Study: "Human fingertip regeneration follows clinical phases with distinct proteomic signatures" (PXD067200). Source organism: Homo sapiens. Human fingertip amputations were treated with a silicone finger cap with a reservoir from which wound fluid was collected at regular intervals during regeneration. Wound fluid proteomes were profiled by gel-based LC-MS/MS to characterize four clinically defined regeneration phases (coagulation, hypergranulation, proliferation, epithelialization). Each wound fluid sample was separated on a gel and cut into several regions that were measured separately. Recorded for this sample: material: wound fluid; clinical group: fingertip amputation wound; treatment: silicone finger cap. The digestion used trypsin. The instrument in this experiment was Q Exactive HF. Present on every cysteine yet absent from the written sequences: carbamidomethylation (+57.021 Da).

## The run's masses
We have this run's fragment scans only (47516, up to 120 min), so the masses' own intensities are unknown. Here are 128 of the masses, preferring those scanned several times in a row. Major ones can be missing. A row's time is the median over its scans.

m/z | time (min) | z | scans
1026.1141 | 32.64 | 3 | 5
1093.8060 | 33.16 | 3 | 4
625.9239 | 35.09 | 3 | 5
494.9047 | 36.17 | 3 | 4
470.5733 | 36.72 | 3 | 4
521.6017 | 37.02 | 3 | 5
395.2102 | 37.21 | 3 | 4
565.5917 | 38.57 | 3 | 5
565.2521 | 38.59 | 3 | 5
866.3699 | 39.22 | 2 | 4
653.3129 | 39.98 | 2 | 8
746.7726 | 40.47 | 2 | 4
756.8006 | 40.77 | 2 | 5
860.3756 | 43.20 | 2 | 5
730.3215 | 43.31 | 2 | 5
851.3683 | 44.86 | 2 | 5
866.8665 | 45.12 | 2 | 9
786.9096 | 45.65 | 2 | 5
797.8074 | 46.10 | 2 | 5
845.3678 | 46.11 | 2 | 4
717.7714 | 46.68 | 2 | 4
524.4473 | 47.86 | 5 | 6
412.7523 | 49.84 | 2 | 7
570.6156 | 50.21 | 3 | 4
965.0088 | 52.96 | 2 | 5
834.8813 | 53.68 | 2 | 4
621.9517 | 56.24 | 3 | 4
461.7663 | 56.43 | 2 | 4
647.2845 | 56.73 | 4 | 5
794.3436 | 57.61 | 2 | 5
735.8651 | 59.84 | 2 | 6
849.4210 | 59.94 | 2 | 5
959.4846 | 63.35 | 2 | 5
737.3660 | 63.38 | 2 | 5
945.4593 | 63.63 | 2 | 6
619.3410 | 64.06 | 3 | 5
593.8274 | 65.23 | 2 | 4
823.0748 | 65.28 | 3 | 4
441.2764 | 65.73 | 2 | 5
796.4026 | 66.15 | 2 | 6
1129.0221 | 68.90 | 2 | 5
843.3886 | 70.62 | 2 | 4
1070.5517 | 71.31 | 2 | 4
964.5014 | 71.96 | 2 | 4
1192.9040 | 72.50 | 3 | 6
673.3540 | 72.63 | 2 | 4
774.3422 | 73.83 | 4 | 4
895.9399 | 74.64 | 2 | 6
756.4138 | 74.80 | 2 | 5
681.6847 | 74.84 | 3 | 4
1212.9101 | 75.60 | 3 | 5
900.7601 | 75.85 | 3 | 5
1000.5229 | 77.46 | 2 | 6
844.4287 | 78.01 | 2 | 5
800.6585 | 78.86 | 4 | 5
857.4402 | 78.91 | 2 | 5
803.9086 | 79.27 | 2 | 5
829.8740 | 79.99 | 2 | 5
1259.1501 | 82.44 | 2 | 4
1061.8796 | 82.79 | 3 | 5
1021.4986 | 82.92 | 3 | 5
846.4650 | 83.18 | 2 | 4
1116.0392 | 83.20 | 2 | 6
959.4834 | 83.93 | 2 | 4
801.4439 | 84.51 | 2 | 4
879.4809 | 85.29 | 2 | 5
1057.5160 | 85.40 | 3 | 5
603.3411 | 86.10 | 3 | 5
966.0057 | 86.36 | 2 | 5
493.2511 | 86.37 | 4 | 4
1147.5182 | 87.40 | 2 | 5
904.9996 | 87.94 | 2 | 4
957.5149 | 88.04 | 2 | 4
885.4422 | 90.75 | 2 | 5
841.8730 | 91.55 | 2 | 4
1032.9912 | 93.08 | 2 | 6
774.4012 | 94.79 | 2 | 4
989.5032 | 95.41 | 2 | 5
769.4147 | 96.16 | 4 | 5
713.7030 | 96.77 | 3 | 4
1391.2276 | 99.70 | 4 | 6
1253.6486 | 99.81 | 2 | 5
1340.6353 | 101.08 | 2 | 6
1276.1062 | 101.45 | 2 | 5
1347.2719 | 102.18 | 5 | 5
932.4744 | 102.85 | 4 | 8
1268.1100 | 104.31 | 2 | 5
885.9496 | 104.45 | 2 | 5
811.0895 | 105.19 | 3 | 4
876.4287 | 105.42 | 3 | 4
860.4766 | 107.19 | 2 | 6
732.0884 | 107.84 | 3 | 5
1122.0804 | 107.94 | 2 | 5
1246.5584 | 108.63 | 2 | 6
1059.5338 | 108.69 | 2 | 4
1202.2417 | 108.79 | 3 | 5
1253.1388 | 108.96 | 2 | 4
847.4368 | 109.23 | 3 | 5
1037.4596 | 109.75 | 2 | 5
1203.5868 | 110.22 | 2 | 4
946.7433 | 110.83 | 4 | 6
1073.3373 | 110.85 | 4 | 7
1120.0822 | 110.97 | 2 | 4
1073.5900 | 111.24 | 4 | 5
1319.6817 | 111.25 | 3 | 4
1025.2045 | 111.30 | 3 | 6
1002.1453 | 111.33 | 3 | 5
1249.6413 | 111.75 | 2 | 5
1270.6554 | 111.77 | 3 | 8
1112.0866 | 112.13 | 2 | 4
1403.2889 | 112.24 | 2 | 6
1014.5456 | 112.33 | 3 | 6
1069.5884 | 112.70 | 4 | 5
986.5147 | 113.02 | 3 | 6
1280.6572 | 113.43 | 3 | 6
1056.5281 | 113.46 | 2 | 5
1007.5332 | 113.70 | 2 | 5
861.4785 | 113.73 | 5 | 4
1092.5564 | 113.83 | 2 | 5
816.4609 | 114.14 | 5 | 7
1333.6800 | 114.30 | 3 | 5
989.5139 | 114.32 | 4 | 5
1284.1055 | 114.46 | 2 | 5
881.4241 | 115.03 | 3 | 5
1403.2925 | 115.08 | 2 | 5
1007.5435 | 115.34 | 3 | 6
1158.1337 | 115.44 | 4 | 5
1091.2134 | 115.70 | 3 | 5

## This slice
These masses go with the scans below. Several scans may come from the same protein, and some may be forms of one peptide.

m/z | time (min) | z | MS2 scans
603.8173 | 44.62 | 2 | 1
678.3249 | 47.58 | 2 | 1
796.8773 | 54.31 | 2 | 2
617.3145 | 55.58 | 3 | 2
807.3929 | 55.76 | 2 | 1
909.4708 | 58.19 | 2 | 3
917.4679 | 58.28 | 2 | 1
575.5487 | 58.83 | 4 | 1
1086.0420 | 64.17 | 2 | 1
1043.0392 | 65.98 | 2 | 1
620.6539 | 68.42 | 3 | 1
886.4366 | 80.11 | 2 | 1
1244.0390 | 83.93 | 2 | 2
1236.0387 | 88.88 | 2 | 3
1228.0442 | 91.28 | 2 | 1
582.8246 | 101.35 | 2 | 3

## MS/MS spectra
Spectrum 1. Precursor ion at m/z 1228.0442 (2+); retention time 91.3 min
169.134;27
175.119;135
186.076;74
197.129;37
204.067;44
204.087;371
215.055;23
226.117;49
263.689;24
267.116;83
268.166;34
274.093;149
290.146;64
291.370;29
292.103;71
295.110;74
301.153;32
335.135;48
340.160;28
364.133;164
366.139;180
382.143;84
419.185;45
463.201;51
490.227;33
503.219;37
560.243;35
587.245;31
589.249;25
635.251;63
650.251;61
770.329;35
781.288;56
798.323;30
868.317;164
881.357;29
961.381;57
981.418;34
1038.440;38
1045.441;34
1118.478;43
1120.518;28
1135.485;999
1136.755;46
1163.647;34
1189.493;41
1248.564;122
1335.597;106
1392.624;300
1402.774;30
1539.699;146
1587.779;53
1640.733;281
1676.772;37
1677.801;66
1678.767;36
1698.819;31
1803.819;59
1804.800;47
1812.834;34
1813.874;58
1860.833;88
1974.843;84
Annotated peaks: 175.119 [y1 +R], 290.146 [y2 +D], 419.185 [y3 +E], 490.227 [y4 +A], 650.251 [y5 +C], 781.288 [y6 +M], 868.317 [y7 +S], 981.418 [y8 +L], 1038.440 [y9 +G], 1135.485 [y10 +P], 1248.564 [y11 +L], 1335.597 [y12 +S], 1392.624 [y13 +G], 1539.699 [y14 +F], 1640.733 [y15 +T], 1803.819 [y16 +Y], 1860.833 [y17 +G], 1974.843 [y18 +N], 295.110 [b2 +MY], 382.143 [b3 +S], 1587.779 [b15], 1118.478 [y10-NH3], 364.133 [b3-H2O], 463.201 [b4-H2O], 635.251 [b6-NH3], 798.323 [b7-NH3], 1045.441 [b9-H2O], 1189.493 [b11-H2O], 267.116 [a2], 268.166 [int. LPG], 335.135 [int. NGY]
Proposed peptide: MYSVNGYTFGSLPGLSMCAEDR
Estimated confidence: near certain
Other contenders: n/a
Source protein: Ceruloplasmin (CP, P00450)

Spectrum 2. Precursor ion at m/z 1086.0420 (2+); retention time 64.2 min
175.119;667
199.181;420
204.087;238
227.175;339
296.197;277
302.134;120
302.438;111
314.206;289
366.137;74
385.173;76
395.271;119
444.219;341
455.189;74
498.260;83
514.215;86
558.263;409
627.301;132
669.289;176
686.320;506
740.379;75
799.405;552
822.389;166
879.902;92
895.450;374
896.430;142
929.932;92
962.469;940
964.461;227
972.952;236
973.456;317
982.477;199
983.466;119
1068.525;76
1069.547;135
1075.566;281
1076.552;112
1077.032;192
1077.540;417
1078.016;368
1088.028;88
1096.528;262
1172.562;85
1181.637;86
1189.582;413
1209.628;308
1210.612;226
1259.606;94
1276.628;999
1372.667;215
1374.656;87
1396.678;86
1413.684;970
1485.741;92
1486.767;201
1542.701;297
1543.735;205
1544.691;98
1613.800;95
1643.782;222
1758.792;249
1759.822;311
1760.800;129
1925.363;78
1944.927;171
Annotated peaks: 175.119 [y1 +R], 444.219 [y4 +GPD], 558.263 [y5 +N], 686.320 [y6 +Q], 799.405 [y7 +L], 962.469 [y8 +Y], 1075.566 [y9 +I], 1189.582 [y10 +N], 1276.628 [y11 +S], 1413.684 [y12 +H], 1643.782 [y14 +TE], 822.389 [y14^2], 1758.792 [y15 +D], 879.902 [y15^2], 1944.927 [y17 +SV], 972.952 [y17^2], 227.175 [b2 +LI], 314.206 [b3 +S], 895.450 [b8], 982.477 [b9 +S], 1096.528 [b10 +N], 1372.667 [b12 +IY], 1485.741 [b13 +L], 1613.800 [b14 +Q], 669.289 [y6-NH3], 1172.562 [y10-NH3], 1259.606 [y11-NH3], 1396.678 [y12-NH3], 296.197 [b3-H2O], 395.271 [b4-H2O], 740.379 [b7-H2O], 964.461 [b9-H2O], 199.181 [a2], 1068.525 [a10], 1077.032 [precursor-H2O^2], 1077.540 [precursor-NH3^2], 302.134 [int. SVD], 455.189 [int. TEHS], 973.456 [y17^2 M+1]
Proposed peptide: LISVDTEHSNIYLQNGPDR
Estimated confidence: near certain
Other contenders: n/a
Source protein: Ceruloplasmin (CP, P00450)

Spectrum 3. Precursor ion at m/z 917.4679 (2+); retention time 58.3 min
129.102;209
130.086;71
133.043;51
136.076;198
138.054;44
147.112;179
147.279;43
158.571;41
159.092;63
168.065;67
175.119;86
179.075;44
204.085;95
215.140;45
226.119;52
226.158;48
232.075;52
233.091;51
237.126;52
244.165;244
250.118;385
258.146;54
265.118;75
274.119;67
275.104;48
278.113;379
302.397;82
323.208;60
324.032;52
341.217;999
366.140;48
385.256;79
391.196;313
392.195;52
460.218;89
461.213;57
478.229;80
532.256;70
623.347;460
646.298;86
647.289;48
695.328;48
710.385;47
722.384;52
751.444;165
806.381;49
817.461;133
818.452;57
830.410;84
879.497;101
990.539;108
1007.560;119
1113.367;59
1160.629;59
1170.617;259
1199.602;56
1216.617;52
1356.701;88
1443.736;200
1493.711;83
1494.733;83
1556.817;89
Annotated peaks: no ion series assigned
Proposed peptide: not identified

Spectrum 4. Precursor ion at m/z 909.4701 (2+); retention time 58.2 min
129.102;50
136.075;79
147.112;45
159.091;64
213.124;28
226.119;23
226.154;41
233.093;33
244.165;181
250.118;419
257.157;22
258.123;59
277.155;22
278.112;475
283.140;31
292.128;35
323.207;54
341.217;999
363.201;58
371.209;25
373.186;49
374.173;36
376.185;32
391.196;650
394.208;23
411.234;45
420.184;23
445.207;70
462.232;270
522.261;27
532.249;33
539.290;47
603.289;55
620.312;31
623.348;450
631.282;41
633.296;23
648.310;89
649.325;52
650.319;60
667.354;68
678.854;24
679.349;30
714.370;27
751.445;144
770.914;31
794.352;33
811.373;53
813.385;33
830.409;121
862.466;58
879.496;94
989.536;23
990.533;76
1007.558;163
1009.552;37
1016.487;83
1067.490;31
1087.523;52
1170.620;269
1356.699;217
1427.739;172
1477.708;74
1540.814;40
Annotated peaks: 147.112 [y1 +K], 244.165 [y2 +P], 341.217 [y3 +P], 623.348 [y6 +PGQ], 751.445 [y7 +K], 879.496 [y8 +Q], 1007.558 [y9 +Q], 1170.620 [y10 +Y], 1356.699 [y11 +W], 678.854 [y11^2], 1427.739 [y12 +A], 714.370 [y12^2], 1540.814 [y13 +L], 770.914 [y13^2], 278.112 [b2 +NY], 391.196 [b3 +L], 462.232 [b4 +A], 648.310 [b5 +W], 811.373 [b6 +Y], 1067.490 [b8 +QQ], 1477.708 [b12], 129.102 [y1-H2O], 226.154 [y2-H2O], 323.207 [y3-H2O], 862.466 [y8-NH3], 990.533 [y9-NH3], 373.186 [b3-H2O], 374.173 [b3-NH3], 445.207 [b4-NH3], 631.282 [b5-NH3], 794.352 [b6-NH3], 250.118 [a2], 363.201 [a3], 620.312 [a5], 226.119 [int. QP], 258.123 [int. AW], 277.155 [int. YL], 283.140 [int. PGQ], 292.128 [int. YQ], 411.234 [int. QKPG], 420.184 [int. YQQ], 136.075 [imm(Y)], 159.091 [imm(W)]
Proposed peptide: NYLAWYQQKPGQPPK
Estimated confidence: near certain
Other contenders: n/a
Source protein: Immunoglobulin kappa variable 4-1 (IGKV4-1, P06312)

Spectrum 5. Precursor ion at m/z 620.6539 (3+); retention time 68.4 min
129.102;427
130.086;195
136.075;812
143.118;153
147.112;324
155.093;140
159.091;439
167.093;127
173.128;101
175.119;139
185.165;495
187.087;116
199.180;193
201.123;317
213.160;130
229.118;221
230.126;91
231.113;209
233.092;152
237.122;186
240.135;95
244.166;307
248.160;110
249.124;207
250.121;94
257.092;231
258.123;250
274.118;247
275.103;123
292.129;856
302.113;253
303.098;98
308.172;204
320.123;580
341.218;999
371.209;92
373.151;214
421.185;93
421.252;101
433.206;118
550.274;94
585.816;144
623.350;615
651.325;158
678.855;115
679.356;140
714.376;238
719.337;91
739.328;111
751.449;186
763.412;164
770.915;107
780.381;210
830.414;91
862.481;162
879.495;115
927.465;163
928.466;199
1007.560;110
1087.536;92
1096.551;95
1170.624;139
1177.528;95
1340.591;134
Relative to scan 4, this peptide measures about 42.01 Da heavier. The peaks in common include that scan's y6, y7, y8, y9, y10, y11^2, y12^2 and y13^2. Shifted by that mass: that scan's b2 to 320.123, b3 to 433.206.
Annotated peaks: 147.112 [y1 +K], 244.166 [y2 +P], 341.218 [y3 +P], 623.350 [y6 +PGQ], 751.449 [y7 +K], 879.495 [y8 +Q], 1007.560 [y9 +Q], 1170.624 [y10 +Y], 585.816 [y10^2], 678.855 [y11^2 +W], 714.376 [y12^2 +A], 770.915 [y13^2 +L], 320.123 [b2 +[+42.0106]-NY], 433.206 [b3 +L], 129.102 [y1-H2O], 130.086 [y1-NH3], 862.481 [y8-NH3], 302.113 [b2-H2O], 303.098 [b2-NH3], 292.129 [a2], 230.126 [int. AW-CO], 258.123 [int. AW], 371.209 [int. LAW], 421.185 [int. AWY], 136.075 [imm(Y)], 159.091 [imm(W)], 679.356 [y11^2 M+1]
Proposed peptide: [+42.0106]-NYLAWYQQKPGQPPK
Estimated confidence: likely
Other contenders: n/a
Source protein: Immunoglobulin kappa variable 4-1 (IGKV4-1, P06312), if the peptide is right

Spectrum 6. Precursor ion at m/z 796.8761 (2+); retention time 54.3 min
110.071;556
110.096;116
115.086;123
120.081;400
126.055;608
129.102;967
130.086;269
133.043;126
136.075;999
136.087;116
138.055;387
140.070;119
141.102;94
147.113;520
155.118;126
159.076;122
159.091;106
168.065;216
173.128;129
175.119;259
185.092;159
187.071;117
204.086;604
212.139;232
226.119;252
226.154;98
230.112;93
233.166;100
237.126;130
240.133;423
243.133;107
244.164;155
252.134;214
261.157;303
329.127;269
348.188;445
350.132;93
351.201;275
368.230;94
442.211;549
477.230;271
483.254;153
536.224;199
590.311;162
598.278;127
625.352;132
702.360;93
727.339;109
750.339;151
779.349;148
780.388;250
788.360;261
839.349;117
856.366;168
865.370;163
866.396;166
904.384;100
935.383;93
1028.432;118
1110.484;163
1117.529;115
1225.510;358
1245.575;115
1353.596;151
Annotated peaks: 147.113 [y1 +K], 261.157 [y2 +N], 348.188 [y3 +S], 477.230 [y4 +E], 590.311 [y5 +I], 1110.484 [y9], 1225.510 [y10 +D], 1353.596 [y11 +K], 240.133 [b2 +[+26.0157]-VN], 368.230 [b3 +K], 483.254 [b4 +D], 598.278 [b5 +D], 727.339 [b6 +E], 856.366 [b7 +E], 1245.575 [b10 +FIE], 129.102 [y1-H2O], 130.086 [y1-NH3], 351.201 [b3-NH3], 839.349 [b7-NH3], 212.139 [a2], 788.360 [precursor-NH3^2], 120.081 [imm(F)]
Proposed peptide: [+26.0157]-VNKDDEEFIESNK
Estimated confidence: likely
Other contenders: n/a
Source protein: Ceruloplasmin (CP, P00450), if the peptide is right

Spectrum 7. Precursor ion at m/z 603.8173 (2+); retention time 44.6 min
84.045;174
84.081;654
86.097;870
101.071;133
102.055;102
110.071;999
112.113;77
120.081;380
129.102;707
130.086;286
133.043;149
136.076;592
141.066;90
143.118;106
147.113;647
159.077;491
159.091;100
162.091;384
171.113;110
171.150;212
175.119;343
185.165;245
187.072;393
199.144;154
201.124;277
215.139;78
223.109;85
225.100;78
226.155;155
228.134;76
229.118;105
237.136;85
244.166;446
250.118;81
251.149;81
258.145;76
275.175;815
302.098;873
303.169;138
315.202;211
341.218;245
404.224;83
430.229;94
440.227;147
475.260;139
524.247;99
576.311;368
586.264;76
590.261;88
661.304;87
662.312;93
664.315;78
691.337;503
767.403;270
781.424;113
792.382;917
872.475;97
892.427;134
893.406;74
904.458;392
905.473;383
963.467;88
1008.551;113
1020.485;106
Annotated peaks: 147.113 [y1 +K], 244.166 [y2 +P], 315.202 [y3 +A], 430.229 [y4 +D], 767.403 [y7 +SHI], 904.458 [y8 +H], 303.169 [b2 +[+26.0157]-IY], 440.227 [b3 +H], 664.315 [b5 +SH], 892.427 [b7 +ID], 963.467 [b8 +A], 129.102 [y1-H2O], 130.086 [y1-NH3], 226.155 [y2-H2O], 112.113 [a1], 275.175 [a2], 84.081 [imm(K-NH3)], 86.097 [imm(L/I)], 110.071 [imm(H)], 136.076 [imm(Y)]
Proposed peptide: [+26.0157]-IYHSHIDAPK
Estimated confidence: likely
Other contenders: n/a
Source protein: Ceruloplasmin (CP, P00450), if the peptide is right

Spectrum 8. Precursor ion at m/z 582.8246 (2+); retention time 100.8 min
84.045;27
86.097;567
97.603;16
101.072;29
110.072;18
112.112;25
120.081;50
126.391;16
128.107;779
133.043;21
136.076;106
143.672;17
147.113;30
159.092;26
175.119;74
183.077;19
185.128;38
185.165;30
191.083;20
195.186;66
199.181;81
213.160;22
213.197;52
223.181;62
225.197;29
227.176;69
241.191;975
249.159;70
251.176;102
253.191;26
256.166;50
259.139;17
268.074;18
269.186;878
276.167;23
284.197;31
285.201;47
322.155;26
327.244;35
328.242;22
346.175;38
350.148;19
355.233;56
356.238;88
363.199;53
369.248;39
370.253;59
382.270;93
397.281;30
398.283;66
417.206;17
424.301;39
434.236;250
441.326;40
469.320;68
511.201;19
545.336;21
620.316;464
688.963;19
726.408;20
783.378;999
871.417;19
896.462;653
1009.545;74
Annotated peaks: 175.119 [y1 +R], 276.167 [y2 +T], 363.199 [y3 +S], 434.236 [y4 +A], 620.316 [y5 +W], 783.378 [y6 +Y], 896.462 [y7 +I], 1009.545 [y8 +L], 269.186 [b2 +[+42.0106]-LL], 382.270 [b3 +I], 545.336 [b4 +Y], 259.139 [y2-NH3], 346.175 [y3-NH3], 417.206 [y4-NH3], 251.176 [b2-H2O], 128.107 [a1], 241.191 [a2], 199.181 [int. LI-CO], 227.176 [int. LI], 322.155 [int. YW-CO], 350.148 [int. YW], 86.097 [imm(L/I)], 136.076 [imm(Y)], 159.092 [imm(W)]
Proposed peptide: [+42.0106]-LLIYWASTR
Estimated confidence: very likely
Other contenders: n/a
Source protein: Immunoglobulin kappa variable 4-1 (IGKV4-1, P06312)

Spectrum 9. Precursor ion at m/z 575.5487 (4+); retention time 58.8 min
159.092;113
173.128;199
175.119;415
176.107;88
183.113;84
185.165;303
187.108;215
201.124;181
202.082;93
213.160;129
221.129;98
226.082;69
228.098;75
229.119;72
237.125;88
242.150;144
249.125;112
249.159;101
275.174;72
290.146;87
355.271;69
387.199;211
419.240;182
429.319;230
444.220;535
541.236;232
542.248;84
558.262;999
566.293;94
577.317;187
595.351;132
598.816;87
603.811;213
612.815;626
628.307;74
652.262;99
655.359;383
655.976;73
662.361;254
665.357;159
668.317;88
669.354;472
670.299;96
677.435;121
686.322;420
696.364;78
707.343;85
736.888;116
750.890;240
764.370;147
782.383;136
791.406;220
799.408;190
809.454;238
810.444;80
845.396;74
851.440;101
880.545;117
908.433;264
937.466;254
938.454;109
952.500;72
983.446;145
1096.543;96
Against scan 2, this peptide measures about 128.10 Da heavier. Shared peaks include scan 2's y1, y4, y5, y6 and y7. Moved by the same mass: scan 2's b2 to 355.271 (b3 here).
Annotated peaks: 175.119 [y1 +R], 290.146 [y2 +D], 387.199 [y3 +P], 444.220 [y4 +G], 558.262 [y5 +N], 686.322 [y6 +Q], 799.408 [y7 +L], 707.343 [y12^2], 355.271 [b3 +KLI], 612.815 [b11^2], 669.354 [b12^2 +I], 750.890 [b13^2 +Y], 541.236 [y5-NH3], 668.317 [y6-H2O], 782.383 [y7-NH3], 603.811 [b11-H2O^2], 173.128 [int. IS-CO], 183.113 [int. IS-H2O], 187.108 [int. SV], 201.124 [int. IS], 202.082 [int. SN], 242.150 [int. LQ]
Proposed peptide: KLISVDTEHSNIYLQNGPDR
Estimated confidence: near certain
Other contenders: n/a
Source protein: Ceruloplasmin (CP, P00450)

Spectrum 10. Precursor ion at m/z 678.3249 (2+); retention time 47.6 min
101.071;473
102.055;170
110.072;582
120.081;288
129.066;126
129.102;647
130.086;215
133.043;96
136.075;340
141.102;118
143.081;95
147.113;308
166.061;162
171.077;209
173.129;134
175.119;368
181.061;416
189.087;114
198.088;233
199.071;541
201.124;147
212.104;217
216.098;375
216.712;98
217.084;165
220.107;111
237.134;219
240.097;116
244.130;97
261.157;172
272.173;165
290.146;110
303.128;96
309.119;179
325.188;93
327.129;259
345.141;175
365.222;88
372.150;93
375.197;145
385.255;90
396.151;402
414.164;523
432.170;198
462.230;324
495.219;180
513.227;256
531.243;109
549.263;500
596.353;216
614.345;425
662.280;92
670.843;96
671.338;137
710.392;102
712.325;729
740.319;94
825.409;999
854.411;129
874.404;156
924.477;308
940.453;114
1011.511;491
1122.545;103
Annotated peaks: 147.113 [y1 +K], 261.157 [y2 +N], 375.197 [y3 +N], 462.230 [y4 +S], 549.263 [y5 +S], 712.325 [y6 +Y], 825.409 [y7 +L], 924.477 [y8 +V], 1011.511 [y9 +S], 217.084 [b2 +[+42.0106]-SS], 345.141 [b3 +Q], 432.170 [b4 +S], 531.243 [b5 +V], 129.102 [y1-H2O], 130.086 [y1-NH3], 244.130 [y2-NH3], 1122.545 [y10-NH3], 199.071 [b2-H2O], 327.129 [b3-H2O], 414.164 [b4-H2O], 513.227 [b5-H2O], 102.055 [a1], 189.087 [a2], 198.088 [int. SQ-H2O], 216.098 [int. SQ], 303.128 [int. SQS], 101.071 [imm(Q)], 136.075 [imm(Y)]
Proposed peptide: [+42.0106]-SSQSVLYSSNNK
Estimated confidence: very likely
Other contenders: n/a
Source protein: Immunoglobulin kappa variable 4-1 (IGKV4-1, P06312)

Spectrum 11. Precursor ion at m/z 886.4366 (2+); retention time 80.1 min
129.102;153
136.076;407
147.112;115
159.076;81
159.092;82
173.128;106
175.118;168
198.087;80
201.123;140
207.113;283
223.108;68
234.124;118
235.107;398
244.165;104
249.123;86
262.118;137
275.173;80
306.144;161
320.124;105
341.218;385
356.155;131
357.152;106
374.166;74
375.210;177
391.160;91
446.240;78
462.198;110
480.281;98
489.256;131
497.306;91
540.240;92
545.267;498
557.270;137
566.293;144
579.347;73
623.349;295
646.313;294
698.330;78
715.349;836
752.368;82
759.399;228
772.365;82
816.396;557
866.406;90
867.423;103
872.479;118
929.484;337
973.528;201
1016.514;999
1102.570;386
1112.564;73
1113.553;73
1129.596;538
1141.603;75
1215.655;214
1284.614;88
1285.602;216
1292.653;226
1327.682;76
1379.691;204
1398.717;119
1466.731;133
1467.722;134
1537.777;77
Annotated peaks: 175.118 [y1 +R], 489.256 [y3 +QW], 715.349 [y5 +PE], 816.396 [y6 +T], 929.484 [y7 +L], 1016.514 [y8 +S], 1129.596 [y9 +L], 1292.653 [y10 +Y], 1379.691 [y11 +S], 1466.731 [y12 +S], 235.107 [b2 +YA], 306.144 [b3 +A], 698.330 [y5-NH3], 1112.564 [y9-NH3], 462.198 [b5-H2O], 207.113 [a2], 159.076 [int. AS], 173.128 [int. LS-CO], 201.123 [int. LS], 136.076 [imm(Y)], 159.092 [imm(W)], 1467.722 [y12 M+1]
Proposed peptide: YAASSYLSLTPEQWR
Estimated confidence: near certain
Other contenders: n/a
Source protein: Immunoglobulin lambda-like polypeptide 1 (IGLL1, P15814)

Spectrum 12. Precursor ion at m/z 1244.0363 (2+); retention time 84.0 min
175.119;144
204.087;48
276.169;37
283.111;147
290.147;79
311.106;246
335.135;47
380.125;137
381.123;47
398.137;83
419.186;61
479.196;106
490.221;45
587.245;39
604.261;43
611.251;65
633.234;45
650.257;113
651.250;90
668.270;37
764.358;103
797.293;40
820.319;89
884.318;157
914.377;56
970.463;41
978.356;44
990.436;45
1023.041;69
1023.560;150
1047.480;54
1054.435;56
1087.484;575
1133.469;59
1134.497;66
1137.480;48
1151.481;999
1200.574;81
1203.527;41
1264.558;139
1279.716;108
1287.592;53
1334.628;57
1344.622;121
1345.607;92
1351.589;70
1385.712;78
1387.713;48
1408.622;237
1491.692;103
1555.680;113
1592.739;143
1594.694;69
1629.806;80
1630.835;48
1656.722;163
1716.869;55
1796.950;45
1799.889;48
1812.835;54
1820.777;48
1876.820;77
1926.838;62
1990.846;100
Against scan 1, this peptide measures about 31.98 Da heavier. The peaks in common include scan 1's y1, y2, y3, y4 and y5.
Annotated peaks: 175.119 [y1 +R], 290.147 [y2 +D], 419.186 [y3 +E], 490.221 [y4 +A], 650.257 [y5 +C], 797.293 [y6 +M[+15.9949]], 884.318 [y7 +S], 1054.435 [y9 +GL], 1151.481 [y10 +P], 1264.558 [y11 +L], 1351.589 [y12 +S], 1408.622 [y13 +G], 1555.680 [y14 +F], 1656.722 [y15 +T], 1876.820 [y17 +GY], 1990.846 [y18 +N], 311.106 [b2 +M[+15.9949]Y], 398.137 [b3 +S], 611.251 [b5 +VN], 668.270 [b6 +G], 633.234 [y5-NH3], 820.319 [y7-CH4SO], 990.436 [y9-CH4SO], 1087.484 [y10-CH4SO], 1133.469 [y10-H2O], 1200.574 [y11-CH4SO], 1287.592 [y12-CH4SO], 1344.622 [y13-CH4SO], 1491.692 [y14-CH4SO], 1592.739 [y15-CH4SO], 380.125 [b3-H2O], 479.196 [b4-H2O], 651.250 [b6-NH3], 914.377 [b8-H2O], 1820.777 [b17-NH3], 283.111 [a2], 335.135 [int. NGY]
Proposed peptide: M[+15.9949]YSVNGYTFGSLPGLSM[+15.9949]CAEDR
Estimated confidence: near certain
Other contenders: n/a
Source protein: Ceruloplasmin (CP, P00450)

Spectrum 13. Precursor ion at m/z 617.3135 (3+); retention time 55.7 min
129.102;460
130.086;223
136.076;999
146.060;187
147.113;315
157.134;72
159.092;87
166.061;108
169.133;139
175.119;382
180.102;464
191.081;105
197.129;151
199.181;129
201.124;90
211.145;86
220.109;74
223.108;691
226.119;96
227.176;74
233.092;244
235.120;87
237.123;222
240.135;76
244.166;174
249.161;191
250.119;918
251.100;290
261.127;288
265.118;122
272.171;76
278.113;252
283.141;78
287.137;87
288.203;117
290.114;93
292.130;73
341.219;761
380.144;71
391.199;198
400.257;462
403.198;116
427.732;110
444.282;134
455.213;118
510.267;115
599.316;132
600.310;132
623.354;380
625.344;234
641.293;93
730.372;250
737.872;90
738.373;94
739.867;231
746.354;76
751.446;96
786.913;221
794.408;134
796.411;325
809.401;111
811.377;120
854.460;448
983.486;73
Against scan 4, the neutral mass is about 31.99 Da heavier. The peaks in common include that scan's b2, b3, y1, y2, y3, y6 and y7. Shifted by that mass, divided by the ion's charge: scan 4's y12^2 to 730.372, y13^2 to 786.913.
Annotated peaks: 147.113 [y1 +K], 244.166 [y2 +P], 341.219 [y3 +P], 623.354 [y6 +PGQ], 751.446 [y7 +K], 730.372 [y12^2], 786.913 [y13^2 +L], 278.113 [b2 +NY], 391.199 [b3 +L], 129.102 [y1-H2O], 130.086 [y1-NH3], 746.354 [b12-H2O^2], 250.119 [a2], 283.141 [int. PGQ], 403.198 [int. LAW[+31.9898]], 136.076 [imm(Y)], 159.092 [imm(W)]
Proposed peptide: NYLAW[+31.9898]YQQKPGQPPK
Estimated confidence: likely
Other contenders: n/a
Source protein: Immunoglobulin kappa variable 4-1 (IGKV4-1, P06312), if the peptide is right

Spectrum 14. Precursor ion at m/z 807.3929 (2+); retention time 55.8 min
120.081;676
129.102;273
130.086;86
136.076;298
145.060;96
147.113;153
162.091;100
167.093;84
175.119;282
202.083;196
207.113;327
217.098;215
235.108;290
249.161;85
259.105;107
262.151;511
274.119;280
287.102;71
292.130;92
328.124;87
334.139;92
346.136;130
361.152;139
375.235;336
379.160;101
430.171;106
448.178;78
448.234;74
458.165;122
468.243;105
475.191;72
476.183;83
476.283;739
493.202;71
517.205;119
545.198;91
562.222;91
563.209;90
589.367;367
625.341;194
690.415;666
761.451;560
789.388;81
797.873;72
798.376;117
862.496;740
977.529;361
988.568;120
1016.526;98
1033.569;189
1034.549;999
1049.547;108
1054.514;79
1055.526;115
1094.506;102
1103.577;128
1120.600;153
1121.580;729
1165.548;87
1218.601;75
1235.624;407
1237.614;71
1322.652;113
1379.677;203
Annotated peaks: 175.119 [y1 +R], 262.151 [y2 +S], 375.235 [y3 +I], 476.283 [y4 +T], 589.367 [y5 +L], 690.415 [y6 +T], 761.451 [y7 +A], 862.496 [y8 +T], 977.529 [y9 +N[+0.9840]], 1034.549 [y10 +G], 1121.580 [y11 +S], 1235.624 [y12 +N], 1322.652 [y13 +S], 1379.677 [y14 +G], 235.108 [b2 +FS], 292.130 [b3 +G], 379.160 [b4 +S], 493.202 [b5 +N], 1103.577 [y11-H2O], 1218.601 [y12-NH3], 217.098 [b2-H2O], 274.119 [b3-H2O], 361.152 [b4-H2O], 475.191 [b5-H2O], 476.183 [b5-NH3], 562.222 [b6-H2O], 563.209 [b6-NH3], 207.113 [a2], 145.060 [int. SG], 202.083 [int. SN], 259.105 [int. GSN], 346.136 [int. SGSN], 120.081 [imm(F)]
Proposed peptide: FSGSNSGN[+0.9840]TATLTISR
Estimated confidence: near certain
Other contenders: n/a
Source protein: Immunoglobulin lambda variable 3-21 (IGLV3-21, P80748) (or a close relative)

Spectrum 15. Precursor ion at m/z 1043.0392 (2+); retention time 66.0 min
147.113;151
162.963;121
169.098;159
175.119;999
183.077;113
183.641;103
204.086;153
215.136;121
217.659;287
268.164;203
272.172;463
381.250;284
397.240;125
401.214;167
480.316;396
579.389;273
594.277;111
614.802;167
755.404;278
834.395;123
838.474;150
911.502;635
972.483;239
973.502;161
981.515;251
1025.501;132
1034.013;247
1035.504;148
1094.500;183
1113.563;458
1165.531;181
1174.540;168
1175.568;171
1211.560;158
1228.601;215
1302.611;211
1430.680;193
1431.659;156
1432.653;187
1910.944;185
Annotated peaks: 175.119 [y1 +R], 401.214 [y3 +PE], 755.404 [y7], 911.502 [y8 +R], 1113.563 [y10 +SD], 1228.601 [y11 +D], 614.802 [y11^2], 169.098 [b2 +AP], 268.164 [b3 +V], 381.250 [b4 +L], 480.316 [b5 +V], 579.389 [b6 +V], 1174.540 [b11], 1910.944 [b18], 1211.560 [y11-NH3], 1034.013 [precursor-H2O^2]
Proposed peptide: APVLVVYDDSDRPSGIPER
Estimated confidence: near certain
Other contenders: n/a
Source protein: Immunoglobulin lambda variable 3-21 (IGLV3-21, P80748)

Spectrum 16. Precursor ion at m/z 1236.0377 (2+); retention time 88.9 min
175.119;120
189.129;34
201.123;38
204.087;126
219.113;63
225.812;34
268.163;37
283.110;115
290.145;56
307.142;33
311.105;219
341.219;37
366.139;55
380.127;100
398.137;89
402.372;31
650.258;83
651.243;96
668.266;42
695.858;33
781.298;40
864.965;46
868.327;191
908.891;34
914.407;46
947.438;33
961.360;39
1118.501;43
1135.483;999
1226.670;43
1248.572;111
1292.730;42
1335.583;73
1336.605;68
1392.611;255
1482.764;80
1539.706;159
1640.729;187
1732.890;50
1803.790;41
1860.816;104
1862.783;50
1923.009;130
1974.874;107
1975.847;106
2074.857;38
Relative to scan 12, the neutral mass is about 16.00 Da lighter. Recurring here: that scan's b2, b3, b6, y1, y2 and y5. Moved by the same mass: that scan's y6 to 781.298, y7 to 868.327, y10 to 1135.483, y11 to 1248.572, y12 to 1335.583.
Annotated peaks: 175.119 [y1 +R], 290.145 [y2 +D], 650.258 [y5 +CAE], 781.298 [y6 +M], 868.327 [y7 +S], 1135.483 [y10 +PGL], 1248.572 [y11 +L], 1335.583 [y12 +S], 1392.611 [y13 +G], 1539.706 [y14 +F], 1640.729 [y15 +T], 1803.790 [y16 +Y], 1860.816 [y17 +G], 1974.874 [y18 +N], 311.105 [b2 +M[+15.9949]Y], 398.137 [b3 +S], 668.266 [b6 +VNG], 1336.605 [b12], 380.127 [b3-H2O], 651.243 [b6-NH3], 283.110 [a2], 201.123 [int. SL], 268.163 [int. LPG]
Proposed peptide: M[+15.9949]YSVNGYTFGSLPGLSMCAEDR
Estimated confidence: near certain
Other contenders: n/a
Source protein: Ceruloplasmin (CP, P00450)

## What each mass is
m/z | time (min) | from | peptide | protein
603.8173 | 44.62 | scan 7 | [+26.0157]-IYHSHIDAPK (uncertain) | CP, if the peptide is right
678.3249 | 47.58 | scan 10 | [+42.0106]-SSQSVLYSSNNK | IGKV4-1
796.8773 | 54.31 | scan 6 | [+26.0157]-VNKDDEEFIESNK (uncertain) | CP, if the peptide is right
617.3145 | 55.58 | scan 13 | NYLAW[+31.9898]YQQKPGQPPK (uncertain) | IGKV4-1, if the peptide is right
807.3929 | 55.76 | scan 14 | FSGSNSGN[+0.9840]TATLTISR | IGLV3-21 (or a close relative)
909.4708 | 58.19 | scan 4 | NYLAWYQQKPGQPPK | IGKV4-1
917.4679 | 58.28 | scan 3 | not assigned | -
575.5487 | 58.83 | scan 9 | KLISVDTEHSNIYLQNGPDR | CP
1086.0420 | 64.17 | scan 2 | LISVDTEHSNIYLQNGPDR | CP
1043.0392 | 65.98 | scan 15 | APVLVVYDDSDRPSGIPER | IGLV3-21
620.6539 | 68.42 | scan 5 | [+42.0106]-NYLAWYQQKPGQPPK (uncertain) | IGKV4-1, if the peptide is right
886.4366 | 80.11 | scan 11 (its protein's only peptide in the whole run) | YAASSYLSLTPEQWR | IGLL1 (rests on one peptide)
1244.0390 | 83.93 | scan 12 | M[+15.9949]YSVNGYTFGSLPGLSM[+15.9949]CAEDR | CP
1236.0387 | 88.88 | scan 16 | M[+15.9949]YSVNGYTFGSLPGLSMCAEDR | CP
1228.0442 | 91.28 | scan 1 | MYSVNGYTFGSLPGLSMCAEDR | CP
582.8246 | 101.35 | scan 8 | [+42.0106]-LLIYWASTR | IGKV4-1

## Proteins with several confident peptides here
- Scans 1, 2, 9, 12 and 16: 3 peptides of Ceruloplasmin (CP, P00450). These scans cover residues 43-62 and 259-280 of its 1065 residues. Scans 6 and 7 may belong here too.
- Scans 4, 8 and 10: 3 peptides of Immunoglobulin kappa variable 4-1 (IGKV4-1, P06312). These scans cover residues 45-80 of its 121 residues. Scans 5 and 13 may belong here too.
- Scans 14 and 15: 2 peptides of Immunoglobulin lambda variable 3-21 (IGLV3-21, P80748). These scans cover residues 61-95 of its 117 residues. 1 of the peptides could also come from a close relative.